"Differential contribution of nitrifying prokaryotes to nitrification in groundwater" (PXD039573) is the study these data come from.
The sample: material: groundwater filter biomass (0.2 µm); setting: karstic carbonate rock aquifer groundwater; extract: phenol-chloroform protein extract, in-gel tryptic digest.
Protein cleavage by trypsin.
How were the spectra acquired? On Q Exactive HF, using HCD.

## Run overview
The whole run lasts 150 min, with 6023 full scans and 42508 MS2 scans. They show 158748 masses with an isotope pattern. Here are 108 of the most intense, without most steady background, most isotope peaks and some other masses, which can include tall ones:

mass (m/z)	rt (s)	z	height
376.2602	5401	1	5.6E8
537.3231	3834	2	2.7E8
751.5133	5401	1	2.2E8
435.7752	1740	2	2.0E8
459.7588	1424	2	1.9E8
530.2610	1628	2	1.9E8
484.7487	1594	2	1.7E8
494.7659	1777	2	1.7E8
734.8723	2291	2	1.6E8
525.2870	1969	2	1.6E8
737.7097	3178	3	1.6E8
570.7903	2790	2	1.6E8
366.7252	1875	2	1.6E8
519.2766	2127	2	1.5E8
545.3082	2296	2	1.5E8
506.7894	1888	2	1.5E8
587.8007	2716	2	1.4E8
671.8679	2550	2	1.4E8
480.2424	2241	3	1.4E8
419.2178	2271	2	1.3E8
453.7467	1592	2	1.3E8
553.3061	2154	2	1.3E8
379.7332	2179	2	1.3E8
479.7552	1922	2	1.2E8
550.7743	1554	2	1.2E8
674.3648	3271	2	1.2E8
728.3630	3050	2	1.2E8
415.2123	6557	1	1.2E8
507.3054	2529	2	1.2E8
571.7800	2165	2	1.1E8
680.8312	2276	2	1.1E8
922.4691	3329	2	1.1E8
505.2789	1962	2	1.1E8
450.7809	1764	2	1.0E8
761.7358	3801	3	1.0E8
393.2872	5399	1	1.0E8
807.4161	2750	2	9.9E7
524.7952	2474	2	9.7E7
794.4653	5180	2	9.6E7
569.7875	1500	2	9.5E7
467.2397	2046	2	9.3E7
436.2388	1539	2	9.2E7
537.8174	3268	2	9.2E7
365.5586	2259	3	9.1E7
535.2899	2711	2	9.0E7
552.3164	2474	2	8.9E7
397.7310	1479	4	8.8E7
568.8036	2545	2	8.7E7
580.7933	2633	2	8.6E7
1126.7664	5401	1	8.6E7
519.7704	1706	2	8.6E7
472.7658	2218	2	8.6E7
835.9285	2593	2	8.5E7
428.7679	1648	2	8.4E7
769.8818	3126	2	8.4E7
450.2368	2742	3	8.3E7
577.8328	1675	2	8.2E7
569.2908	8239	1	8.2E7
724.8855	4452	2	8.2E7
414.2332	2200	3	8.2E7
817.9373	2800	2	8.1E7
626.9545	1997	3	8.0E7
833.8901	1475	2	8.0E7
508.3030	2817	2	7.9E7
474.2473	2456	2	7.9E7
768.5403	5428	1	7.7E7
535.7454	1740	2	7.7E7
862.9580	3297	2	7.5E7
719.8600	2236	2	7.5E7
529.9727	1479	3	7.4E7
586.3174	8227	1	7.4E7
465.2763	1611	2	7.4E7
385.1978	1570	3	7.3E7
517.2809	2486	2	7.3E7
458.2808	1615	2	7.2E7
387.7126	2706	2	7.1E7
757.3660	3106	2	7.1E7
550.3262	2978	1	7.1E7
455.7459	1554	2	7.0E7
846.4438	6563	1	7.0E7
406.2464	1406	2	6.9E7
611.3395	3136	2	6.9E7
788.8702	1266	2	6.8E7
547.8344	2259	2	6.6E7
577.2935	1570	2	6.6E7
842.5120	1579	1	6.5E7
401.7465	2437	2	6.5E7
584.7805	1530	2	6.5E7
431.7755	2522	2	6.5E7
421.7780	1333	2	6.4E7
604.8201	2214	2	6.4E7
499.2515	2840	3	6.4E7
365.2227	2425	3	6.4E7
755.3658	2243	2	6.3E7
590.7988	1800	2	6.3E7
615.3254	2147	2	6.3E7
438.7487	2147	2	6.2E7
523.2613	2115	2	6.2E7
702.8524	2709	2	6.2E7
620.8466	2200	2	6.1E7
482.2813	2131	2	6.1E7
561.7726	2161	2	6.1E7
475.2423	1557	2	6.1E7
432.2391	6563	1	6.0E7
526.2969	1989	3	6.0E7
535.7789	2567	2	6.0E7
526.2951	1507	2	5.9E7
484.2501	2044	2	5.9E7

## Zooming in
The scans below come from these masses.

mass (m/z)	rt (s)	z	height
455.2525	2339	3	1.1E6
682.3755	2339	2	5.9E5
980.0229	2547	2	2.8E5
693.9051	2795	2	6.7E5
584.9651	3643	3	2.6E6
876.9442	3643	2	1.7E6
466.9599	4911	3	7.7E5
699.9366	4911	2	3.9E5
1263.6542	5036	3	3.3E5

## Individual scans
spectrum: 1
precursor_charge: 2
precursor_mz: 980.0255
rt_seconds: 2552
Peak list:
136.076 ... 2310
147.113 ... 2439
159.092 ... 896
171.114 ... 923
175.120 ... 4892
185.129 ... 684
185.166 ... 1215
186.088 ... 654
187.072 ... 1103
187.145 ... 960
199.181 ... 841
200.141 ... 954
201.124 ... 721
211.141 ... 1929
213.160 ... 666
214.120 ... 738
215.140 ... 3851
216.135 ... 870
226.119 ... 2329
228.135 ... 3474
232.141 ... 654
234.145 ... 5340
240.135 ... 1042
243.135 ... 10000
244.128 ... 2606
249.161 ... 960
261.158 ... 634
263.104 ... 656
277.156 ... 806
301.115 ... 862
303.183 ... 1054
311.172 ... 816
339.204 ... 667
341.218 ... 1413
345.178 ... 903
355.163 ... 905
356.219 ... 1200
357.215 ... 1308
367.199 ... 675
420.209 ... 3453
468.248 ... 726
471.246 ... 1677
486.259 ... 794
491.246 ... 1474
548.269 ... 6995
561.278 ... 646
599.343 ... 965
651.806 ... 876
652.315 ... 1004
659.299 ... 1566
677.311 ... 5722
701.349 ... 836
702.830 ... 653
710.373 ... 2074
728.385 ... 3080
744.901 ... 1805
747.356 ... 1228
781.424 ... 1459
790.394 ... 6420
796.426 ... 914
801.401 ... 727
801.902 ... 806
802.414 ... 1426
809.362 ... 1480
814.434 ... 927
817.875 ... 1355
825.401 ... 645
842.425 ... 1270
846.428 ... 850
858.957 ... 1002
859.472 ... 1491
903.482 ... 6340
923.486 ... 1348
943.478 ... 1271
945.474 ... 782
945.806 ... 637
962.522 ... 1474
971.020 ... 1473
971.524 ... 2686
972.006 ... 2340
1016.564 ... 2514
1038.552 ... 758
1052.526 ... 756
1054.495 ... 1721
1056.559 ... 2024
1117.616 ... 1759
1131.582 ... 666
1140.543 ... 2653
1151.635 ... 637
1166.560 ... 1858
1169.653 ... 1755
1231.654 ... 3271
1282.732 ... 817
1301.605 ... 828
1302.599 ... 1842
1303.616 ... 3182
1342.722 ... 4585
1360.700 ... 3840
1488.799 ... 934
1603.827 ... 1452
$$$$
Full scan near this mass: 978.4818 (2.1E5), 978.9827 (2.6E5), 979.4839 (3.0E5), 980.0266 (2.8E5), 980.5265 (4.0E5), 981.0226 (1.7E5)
Ion assignments: 147.113 y1, 903.482 y9, 1016.564 y10, 1117.616 y11, 1231.654 y12, 1360.700 y13, 1488.799 y14, 744.901 y14++, 1603.827 y15, 802.414 y15++, 858.957 y16++, 923.486 y17++, 243.135 b2, 356.219 b3, 471.246 b4, 599.343 b5, 728.385 b6, 842.425 b7, 943.478 b8, 1056.559 b9, 710.373 b6-H2O, 825.401 b7-NH3, 1038.552 b9-H2O, 215.140 a2, 814.434 a7, 971.020 p-H2O++, 228.135 int GLG, 357.215 int IDK, 486.259 int EIDK, 971.524 p-H2O++ isotope
Possible sequences:
* IEIDKENTITIE[Methyl]GLGDGK [very low]
* IEIDKENTTIIEGLGD[Methyl]GK [very low]
* IEIDKENTTIIE[Methyl]GLGDGK [very low]

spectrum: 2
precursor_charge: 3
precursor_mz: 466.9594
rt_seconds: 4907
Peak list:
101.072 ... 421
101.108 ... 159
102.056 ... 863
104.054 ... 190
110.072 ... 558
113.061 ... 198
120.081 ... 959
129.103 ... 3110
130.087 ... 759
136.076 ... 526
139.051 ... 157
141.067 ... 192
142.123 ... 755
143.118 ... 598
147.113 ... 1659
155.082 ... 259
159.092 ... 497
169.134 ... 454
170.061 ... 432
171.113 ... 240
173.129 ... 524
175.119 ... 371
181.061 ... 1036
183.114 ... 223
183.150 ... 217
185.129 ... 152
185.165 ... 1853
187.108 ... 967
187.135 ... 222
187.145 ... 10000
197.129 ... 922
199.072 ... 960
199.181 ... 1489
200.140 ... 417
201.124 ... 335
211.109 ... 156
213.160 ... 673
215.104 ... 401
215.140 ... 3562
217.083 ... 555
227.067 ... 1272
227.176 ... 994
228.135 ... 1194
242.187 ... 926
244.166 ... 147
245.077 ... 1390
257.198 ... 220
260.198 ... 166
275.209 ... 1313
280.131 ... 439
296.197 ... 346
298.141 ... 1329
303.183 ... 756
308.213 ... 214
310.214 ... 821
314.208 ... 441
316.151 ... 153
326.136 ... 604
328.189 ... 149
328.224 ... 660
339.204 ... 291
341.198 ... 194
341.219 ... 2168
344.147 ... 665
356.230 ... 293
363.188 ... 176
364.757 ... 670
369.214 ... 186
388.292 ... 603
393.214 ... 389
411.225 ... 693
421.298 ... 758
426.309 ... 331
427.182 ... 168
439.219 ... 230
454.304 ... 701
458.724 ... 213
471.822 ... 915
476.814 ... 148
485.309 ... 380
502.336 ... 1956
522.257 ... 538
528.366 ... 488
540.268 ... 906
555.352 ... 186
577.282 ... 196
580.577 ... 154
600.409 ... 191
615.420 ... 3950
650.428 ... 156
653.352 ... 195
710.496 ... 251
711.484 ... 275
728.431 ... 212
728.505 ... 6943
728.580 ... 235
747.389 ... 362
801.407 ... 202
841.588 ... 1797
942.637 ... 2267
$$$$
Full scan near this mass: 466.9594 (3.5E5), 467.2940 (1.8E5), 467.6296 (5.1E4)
Ion assignments: 147.113 y1, 275.209 y2, 388.292 y3, 502.336 y4, 615.420 y5, 308.213 y5++, 728.505 y6, 364.757 y6++, 841.588 y7, 421.298 y7++, 942.637 y8, 471.822 y8++, 528.366 y9++, 245.077 b2, 344.147 b3, 129.103 y1-H2O, 130.087 y1-NH3, 257.198 y2-H2O, 485.309 y4-NH3, 711.484 y6-NH3, 227.067 b2-H2O, 326.136 b3-H2O, 439.219 b4-H2O, 540.268 b5-H2O, 653.352 b6-H2O, 102.056 a1, 217.083 a2, 316.151 a3, 296.197 int VIT-H2O, 310.214 int ITI-H2O, 314.208 int VIT, 328.189 int DVI, 328.224 int ITI, 341.219 int LLN, 356.230 int NLK, 454.304 int ILLN, 101.108 immonium K
Possible sequences:
* EDVITILLNLKK [high]

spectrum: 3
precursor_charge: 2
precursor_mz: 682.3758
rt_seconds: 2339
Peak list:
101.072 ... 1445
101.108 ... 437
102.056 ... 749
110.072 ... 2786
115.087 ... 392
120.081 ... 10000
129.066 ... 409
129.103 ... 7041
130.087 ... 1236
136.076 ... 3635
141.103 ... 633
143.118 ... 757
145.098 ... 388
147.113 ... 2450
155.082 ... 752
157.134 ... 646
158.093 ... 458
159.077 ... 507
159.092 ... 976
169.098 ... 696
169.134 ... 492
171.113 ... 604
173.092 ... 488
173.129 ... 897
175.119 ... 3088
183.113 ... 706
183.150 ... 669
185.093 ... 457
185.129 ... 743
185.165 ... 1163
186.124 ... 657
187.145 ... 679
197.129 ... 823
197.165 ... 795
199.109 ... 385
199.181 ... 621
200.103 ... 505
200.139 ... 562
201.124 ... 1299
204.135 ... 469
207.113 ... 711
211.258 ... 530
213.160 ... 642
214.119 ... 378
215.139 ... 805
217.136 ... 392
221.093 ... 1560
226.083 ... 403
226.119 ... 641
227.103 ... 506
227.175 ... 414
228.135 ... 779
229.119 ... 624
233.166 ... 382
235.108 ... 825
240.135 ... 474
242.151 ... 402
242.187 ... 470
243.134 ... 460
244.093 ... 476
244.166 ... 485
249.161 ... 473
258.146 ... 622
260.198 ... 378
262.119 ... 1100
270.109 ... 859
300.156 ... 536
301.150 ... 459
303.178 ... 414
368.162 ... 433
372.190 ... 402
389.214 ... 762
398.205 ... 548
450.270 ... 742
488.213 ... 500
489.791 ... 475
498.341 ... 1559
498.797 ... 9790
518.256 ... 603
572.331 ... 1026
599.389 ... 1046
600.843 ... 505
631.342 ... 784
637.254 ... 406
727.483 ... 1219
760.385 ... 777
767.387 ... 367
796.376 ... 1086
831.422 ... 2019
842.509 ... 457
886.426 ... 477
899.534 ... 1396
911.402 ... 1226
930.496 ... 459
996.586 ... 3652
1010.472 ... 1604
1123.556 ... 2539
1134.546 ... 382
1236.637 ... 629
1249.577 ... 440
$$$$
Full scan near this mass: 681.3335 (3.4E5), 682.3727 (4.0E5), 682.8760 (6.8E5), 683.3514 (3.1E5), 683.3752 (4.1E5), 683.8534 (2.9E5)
Ion assignments: 175.119 y1, 498.341 y4, 599.389 y5, 727.483 y6, 842.509 y7, 899.534 y8, 450.270 y8++, 996.586 y9, 498.797 y9++, 572.331 y10++, 600.843 y11++, 221.093 b2, 368.162 b3, 158.093 y1-NH3, 489.791 y9-H2O++, 270.109 int PGD, 301.150 int GDK, 398.205 int PGDK, 101.108 immonium K, 120.081 immonium F, 136.076 immonium Y
Possible sequences:
* YGFPGDKTPIIR [high]

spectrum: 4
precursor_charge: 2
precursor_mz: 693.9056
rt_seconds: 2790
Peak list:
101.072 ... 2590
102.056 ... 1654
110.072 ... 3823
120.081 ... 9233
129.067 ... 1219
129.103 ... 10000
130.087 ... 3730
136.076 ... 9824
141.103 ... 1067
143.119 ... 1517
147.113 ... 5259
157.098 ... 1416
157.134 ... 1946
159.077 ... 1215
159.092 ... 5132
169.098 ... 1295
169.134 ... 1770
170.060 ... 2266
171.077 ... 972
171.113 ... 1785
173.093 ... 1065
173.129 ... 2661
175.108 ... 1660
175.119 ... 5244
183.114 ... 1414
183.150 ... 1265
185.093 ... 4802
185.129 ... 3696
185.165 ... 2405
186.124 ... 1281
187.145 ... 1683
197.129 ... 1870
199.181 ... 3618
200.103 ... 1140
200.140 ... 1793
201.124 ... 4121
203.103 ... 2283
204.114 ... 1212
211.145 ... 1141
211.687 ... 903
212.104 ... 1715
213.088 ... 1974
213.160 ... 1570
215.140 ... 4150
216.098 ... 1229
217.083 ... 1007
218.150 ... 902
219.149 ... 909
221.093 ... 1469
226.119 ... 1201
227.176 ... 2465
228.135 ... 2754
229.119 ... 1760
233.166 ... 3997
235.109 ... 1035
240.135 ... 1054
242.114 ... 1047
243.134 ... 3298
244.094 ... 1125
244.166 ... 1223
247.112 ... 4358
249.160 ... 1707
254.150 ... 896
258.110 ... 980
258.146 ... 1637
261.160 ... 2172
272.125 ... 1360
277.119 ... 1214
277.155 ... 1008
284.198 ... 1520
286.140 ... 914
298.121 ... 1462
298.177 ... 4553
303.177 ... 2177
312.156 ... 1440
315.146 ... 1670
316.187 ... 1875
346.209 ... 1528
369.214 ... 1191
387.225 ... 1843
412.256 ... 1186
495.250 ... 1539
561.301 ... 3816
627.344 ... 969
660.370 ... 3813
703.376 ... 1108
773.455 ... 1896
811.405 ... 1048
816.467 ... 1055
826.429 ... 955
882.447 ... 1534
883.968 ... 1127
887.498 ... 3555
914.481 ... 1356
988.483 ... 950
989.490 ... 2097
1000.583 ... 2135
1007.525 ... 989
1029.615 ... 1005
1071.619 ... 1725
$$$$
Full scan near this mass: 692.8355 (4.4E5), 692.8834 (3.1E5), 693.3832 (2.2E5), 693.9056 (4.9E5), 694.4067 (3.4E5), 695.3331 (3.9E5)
Ion assignments: 147.113 y1, 346.209 y3, 561.301 y5, 660.370 y6, 773.455 y7, 887.498 y8, 1000.583 y9, 1071.619 y10, 203.103 b2, 316.187 b3, 387.225 b4, 129.103 y1-H2O, 130.087 y1-NH3, 258.146 y2-NH3, 185.093 b2-H2O, 298.177 b3-H2O, 369.214 b4-H2O, 175.108 a2, 412.256 int LALN, 101.072 immonium Q
Possible sequences:
* TTLALNIVSQAQK [high]

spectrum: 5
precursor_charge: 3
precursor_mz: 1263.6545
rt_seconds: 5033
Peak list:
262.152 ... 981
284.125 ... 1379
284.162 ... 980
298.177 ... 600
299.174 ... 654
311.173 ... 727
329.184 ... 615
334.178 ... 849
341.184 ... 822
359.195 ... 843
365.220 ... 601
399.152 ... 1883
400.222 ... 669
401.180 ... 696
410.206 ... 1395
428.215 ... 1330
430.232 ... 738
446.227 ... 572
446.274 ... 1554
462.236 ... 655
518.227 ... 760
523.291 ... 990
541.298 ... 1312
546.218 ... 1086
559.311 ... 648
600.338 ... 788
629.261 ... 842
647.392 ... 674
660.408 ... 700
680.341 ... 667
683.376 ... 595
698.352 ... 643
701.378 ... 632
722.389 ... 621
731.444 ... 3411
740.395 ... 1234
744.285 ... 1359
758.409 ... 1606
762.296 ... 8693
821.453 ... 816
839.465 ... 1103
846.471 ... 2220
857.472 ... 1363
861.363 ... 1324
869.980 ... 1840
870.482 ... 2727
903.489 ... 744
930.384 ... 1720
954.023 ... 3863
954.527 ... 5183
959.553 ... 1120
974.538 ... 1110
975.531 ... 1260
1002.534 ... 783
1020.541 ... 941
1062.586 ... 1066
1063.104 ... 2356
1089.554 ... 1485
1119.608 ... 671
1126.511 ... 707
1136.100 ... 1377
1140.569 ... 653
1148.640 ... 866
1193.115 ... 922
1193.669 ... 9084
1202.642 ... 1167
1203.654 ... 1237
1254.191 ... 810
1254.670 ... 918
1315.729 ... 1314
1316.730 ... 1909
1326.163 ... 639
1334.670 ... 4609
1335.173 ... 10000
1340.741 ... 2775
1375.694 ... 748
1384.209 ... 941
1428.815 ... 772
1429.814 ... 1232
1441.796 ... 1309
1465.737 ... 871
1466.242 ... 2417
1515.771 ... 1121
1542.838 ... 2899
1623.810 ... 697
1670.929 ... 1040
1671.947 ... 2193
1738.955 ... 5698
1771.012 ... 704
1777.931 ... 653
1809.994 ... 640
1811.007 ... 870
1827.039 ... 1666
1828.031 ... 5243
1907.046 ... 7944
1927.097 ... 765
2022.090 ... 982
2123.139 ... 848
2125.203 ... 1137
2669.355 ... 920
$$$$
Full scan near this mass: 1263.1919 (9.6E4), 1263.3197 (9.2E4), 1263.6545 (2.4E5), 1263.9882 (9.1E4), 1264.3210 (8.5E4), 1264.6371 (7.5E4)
Ion assignments: 262.152 y2, 446.274 y4, 660.408 y6, 731.444 y7, 846.471 y8, 959.553 y9, 1193.669 y11, 1340.741 y12, 1441.796 y13, 1542.838 y14, 821.453 y15++, 1738.955 y16, 869.980 y16++, 1809.994 y17, 1907.046 y18, 954.023 y18++, 2022.090 y19, 2123.139 y20, 1193.115 y22++, 1334.670 y25++, 1384.209 y26++, 1465.737 y27++, 359.195 b4, 446.227 b5, 559.311 b6, 758.409 b8, 857.472 b9, 1020.541 b10, 1119.608 b11, 1326.163 y25-NH3++, 1375.694 y26-NH3++, 341.184 b4-H2O, 428.215 b5-H2O, 541.298 b6-H2O, 740.395 b8-H2O, 839.465 b9-H2O, 1002.534 b10-H2O, 284.125 int PAD, 298.177 int PVT, 299.174 int QAV, 311.173 int SLQ-H2O, 329.184 int SLQ, 334.178 int AVY, 365.220 int PAPV, 399.152 int PADD, 400.222 int SLQA, 430.232 int TSLQ, 462.236 int QAVY, 546.218 int PADDF, 870.482 y16++ isotope, 954.527 y18++ isotope, 1335.173 y25++ isotope, 1466.242 y27++ isotope, 1811.007 y17 isotope
Possible sequences:
* GSITSLQAVYVPADDFTDPAPVTTFPHLDATIALSR at M+2 [high]

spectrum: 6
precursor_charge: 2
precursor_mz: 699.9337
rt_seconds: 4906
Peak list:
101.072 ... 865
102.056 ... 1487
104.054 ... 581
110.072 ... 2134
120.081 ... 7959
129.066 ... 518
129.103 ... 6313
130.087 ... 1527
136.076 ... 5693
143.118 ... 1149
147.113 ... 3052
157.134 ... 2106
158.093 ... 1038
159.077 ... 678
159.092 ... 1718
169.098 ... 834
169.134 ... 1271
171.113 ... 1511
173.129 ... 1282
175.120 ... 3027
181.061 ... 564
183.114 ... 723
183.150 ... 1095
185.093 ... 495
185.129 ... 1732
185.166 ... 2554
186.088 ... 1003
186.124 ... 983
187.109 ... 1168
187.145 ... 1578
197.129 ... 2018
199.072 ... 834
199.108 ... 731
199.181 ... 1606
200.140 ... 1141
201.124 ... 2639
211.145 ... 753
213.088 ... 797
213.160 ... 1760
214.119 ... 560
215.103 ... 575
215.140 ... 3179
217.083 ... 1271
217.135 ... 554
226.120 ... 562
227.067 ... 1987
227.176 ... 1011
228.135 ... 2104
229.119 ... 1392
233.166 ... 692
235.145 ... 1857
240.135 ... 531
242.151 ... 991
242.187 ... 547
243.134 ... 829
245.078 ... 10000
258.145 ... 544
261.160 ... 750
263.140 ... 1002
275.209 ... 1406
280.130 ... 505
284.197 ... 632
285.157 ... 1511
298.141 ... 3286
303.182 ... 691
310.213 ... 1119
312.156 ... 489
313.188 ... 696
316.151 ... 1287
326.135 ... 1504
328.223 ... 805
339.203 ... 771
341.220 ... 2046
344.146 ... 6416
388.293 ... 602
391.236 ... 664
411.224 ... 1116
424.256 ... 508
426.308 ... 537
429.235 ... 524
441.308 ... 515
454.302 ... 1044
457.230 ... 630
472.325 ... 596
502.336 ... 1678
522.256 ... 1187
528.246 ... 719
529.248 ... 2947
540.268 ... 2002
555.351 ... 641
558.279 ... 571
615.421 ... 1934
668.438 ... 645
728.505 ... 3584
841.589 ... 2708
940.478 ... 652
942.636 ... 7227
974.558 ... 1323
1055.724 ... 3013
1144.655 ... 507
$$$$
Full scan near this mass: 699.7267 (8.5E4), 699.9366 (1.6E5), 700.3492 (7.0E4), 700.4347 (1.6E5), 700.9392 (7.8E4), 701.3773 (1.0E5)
The same neutral mass as scan 2, in a different charge state and at about the same time. Recurring here: scan 2's y1, y2, y3, y4, y5, y6, y7 and y8.
Ion assignments: 147.113 y1, 275.209 y2, 388.293 y3, 502.336 y4, 615.421 y5, 728.505 y6, 841.589 y7, 942.636 y8, 1055.724 y9, 245.078 b2, 344.146 b3, 457.230 b4, 558.279 b5, 129.103 y1-H2O, 130.087 y1-NH3, 227.067 b2-H2O, 326.135 b3-H2O, 540.268 b5-H2O, 102.056 a1, 217.083 a2, 316.151 a3, 429.235 a4, 310.213 int ITI-H2O, 328.223 int ITI, 341.220 int LLN, 441.308 int ITIL, 454.302 int ILLN
Possible sequences:
* EDVITILLNLKK [high]

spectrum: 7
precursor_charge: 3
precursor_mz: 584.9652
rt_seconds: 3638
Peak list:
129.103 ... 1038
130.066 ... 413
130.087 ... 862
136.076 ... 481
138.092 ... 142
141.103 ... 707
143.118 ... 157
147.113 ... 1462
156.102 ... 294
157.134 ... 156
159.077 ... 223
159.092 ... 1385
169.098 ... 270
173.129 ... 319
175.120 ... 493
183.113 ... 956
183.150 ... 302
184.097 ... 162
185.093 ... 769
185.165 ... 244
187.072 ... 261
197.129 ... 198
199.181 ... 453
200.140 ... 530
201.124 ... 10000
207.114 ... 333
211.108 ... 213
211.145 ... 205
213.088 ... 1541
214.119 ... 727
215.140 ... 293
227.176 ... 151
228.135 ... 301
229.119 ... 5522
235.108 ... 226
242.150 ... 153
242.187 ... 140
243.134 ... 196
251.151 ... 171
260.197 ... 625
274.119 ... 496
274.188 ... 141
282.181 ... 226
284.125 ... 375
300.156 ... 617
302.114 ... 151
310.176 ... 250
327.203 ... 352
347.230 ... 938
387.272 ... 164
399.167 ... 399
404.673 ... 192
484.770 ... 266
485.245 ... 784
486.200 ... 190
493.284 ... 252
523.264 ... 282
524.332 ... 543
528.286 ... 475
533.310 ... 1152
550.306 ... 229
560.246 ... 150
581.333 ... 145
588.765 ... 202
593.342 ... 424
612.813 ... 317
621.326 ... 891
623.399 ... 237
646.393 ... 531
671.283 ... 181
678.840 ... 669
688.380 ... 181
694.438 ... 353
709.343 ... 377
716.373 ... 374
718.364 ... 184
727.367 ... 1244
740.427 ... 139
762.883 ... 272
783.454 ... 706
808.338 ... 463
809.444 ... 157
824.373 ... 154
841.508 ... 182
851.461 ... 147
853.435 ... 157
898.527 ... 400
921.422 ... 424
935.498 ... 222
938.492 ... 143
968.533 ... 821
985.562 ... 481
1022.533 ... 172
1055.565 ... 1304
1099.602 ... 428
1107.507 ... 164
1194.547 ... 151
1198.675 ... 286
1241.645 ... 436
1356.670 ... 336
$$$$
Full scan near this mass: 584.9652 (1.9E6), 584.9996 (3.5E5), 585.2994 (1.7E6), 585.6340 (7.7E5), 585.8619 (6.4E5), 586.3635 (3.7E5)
Ion assignments: 147.113 y1, 260.197 y2, 347.230 y3, 533.310 y4, 646.393 y5, 783.454 y6, 968.533 y8, 484.770 y8++, 1055.565 y9, 528.286 y9++, 1241.645 y10, 621.326 y10++, 1356.670 y11, 678.840 y11++, 727.367 y12++, 485.245 y12+++, 762.883 y13++, 229.119 b2, 300.156 b3, 129.103 y1-H2O, 130.087 y1-NH3, 242.187 y2-H2O, 612.813 y10-NH3++, 718.364 y12-H2O++, 211.108 b2-H2O, 201.124 a2, 141.103 int AP-CO, 169.098 int AP, 185.093 int PD-CO, 213.088 int PD, 251.151 int HI, 274.119 int WS, 282.181 int LAP, 284.125 int APD, 302.114 int DW, 399.167 int PDW, 486.200 int PDWS, 671.283 int PDWSGQ, 159.092 immonium W
Possible sequences:
* DLAPDWSGQHIWSLK [high]

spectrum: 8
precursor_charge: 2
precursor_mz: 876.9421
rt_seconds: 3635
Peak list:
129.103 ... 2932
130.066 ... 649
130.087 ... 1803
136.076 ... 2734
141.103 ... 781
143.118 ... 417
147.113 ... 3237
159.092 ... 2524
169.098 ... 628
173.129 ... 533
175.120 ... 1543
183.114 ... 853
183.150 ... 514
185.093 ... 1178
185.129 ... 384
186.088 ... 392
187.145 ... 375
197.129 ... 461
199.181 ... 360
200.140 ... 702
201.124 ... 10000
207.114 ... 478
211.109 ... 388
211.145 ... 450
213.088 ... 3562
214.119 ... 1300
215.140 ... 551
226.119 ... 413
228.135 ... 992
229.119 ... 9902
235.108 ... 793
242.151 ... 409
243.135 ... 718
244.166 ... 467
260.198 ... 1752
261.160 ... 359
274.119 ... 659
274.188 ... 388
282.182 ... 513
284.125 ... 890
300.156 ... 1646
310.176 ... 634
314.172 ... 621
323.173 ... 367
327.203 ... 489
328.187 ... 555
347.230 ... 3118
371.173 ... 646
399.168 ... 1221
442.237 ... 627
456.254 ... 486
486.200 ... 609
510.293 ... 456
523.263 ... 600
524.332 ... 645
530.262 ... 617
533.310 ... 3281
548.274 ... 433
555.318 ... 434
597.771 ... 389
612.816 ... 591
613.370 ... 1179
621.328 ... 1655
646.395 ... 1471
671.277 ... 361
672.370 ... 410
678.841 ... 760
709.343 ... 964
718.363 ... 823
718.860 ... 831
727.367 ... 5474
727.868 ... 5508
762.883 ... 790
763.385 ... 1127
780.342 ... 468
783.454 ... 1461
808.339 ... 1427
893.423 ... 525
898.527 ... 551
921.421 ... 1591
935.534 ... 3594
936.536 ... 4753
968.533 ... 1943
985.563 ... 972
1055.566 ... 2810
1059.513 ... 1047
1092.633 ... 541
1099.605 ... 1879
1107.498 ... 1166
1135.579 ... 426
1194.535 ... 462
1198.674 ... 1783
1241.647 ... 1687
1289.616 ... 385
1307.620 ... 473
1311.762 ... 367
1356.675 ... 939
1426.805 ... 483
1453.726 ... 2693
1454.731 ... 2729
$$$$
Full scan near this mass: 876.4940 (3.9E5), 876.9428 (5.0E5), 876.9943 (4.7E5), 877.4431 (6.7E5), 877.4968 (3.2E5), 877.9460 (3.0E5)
The same neutral mass as scan 7, at another charge and at about the same time. Shared peaks include scan 7's y8, y9, y10, y10++, y11, y11++, y12++ and y13++.
Ion assignments: 147.113 y1, 260.198 y2, 347.230 y3, 533.310 y4, 646.395 y5, 783.454 y6, 968.533 y8, 1055.566 y9, 1241.647 y10, 621.328 y10++, 1356.675 y11, 678.841 y11++, 1453.726 y12, 727.367 y12++, 762.883 y13++, 229.119 b2, 300.156 b3, 1107.498 b10, 129.103 y1-H2O, 130.087 y1-NH3, 612.816 y10-NH3++, 718.363 y12-H2O++, 718.860 y12-NH3++, 211.109 b2-H2O, 201.124 a2, 141.103 int AP-CO, 169.098 int AP, 185.093 int PD-CO, 185.129 int LA, 186.088 int GQ, 213.088 int PD, 274.119 int WS, 282.182 int LAP, 284.125 int APD, 399.168 int PDW, 486.200 int PDWS, 671.277 int PDWSGQ, 159.092 immonium W, 727.868 y12++ isotope, 763.385 y13++ isotope, 1454.731 y12 isotope
Possible sequences:
* DLAPDWSGQHIWSLK [high]

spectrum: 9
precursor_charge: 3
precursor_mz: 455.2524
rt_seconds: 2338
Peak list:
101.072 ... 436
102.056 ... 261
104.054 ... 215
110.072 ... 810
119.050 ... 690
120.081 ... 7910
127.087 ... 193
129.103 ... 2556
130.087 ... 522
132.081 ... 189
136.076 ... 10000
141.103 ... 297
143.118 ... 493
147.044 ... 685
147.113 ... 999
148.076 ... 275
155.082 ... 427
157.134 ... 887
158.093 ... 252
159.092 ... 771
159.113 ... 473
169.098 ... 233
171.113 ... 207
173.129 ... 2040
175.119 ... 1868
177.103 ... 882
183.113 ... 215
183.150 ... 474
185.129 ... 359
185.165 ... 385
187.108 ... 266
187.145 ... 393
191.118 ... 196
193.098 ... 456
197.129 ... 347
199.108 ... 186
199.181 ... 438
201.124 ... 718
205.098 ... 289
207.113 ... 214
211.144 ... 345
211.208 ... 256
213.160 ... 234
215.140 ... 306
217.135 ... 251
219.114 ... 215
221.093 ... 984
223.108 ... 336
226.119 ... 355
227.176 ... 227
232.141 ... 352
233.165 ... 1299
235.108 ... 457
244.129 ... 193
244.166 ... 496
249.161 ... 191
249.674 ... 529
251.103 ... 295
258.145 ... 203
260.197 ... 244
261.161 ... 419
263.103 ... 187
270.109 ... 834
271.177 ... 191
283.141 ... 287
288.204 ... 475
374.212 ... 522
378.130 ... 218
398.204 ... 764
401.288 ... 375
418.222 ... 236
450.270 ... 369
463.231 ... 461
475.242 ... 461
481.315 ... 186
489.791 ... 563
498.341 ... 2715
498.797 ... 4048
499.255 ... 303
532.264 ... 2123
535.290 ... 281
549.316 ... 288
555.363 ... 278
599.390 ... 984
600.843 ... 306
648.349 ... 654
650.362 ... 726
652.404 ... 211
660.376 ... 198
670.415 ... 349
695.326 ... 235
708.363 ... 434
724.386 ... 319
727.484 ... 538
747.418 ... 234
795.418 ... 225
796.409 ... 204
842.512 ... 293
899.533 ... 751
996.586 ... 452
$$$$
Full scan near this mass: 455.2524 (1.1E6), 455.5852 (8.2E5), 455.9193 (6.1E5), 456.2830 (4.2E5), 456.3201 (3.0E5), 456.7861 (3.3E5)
Same neutral mass as scan 3, at another charge and at about the same time. Recurring here: scan 3's y5, y6, y7, y8, y8++, y9, y9++ and y11++.
Ion assignments: 175.119 y1, 288.204 y2, 401.288 y3, 498.341 y4, 249.674 y4++, 599.390 y5, 727.484 y6, 842.512 y7, 899.533 y8, 450.270 y8++, 996.586 y9, 498.797 y9++, 600.843 y11++, 221.093 b2, 158.093 y1-NH3, 271.177 y2-NH3, 481.315 y4-NH3, 489.791 y9-H2O++, 193.098 a2, 127.087 int PG-CO, 155.082 int PG, 171.113 int TP-CO, 177.103 int GF-CO, 183.150 int PI-CO, 199.108 int TP, 199.181 int II-CO, 205.098 int GF, 211.144 int PI, 227.176 int II, 244.129 int DK, 270.109 int PGD, 398.204 int PGDK, 499.255 int PGDKT, 120.081 immonium F, 136.076 immonium Y
Possible sequences:
* YGFPGDKTPIIR [high]

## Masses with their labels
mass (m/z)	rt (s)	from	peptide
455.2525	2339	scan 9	YGFPGDKTPIIR
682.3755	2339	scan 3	YGFPGDKTPIIR
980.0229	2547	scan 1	IEIDKENTITIE[Methyl]GLGDGK (only a guess)
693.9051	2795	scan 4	TTLALNIVSQAQK
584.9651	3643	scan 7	DLAPDWSGQHIWSLK
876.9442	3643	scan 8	DLAPDWSGQHIWSLK
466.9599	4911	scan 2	EDVITILLNLKK
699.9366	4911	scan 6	EDVITILLNLKK
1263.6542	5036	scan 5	GSITSLQAVYVPADDFTDPAPVTTFPHLDATIALSR at M+2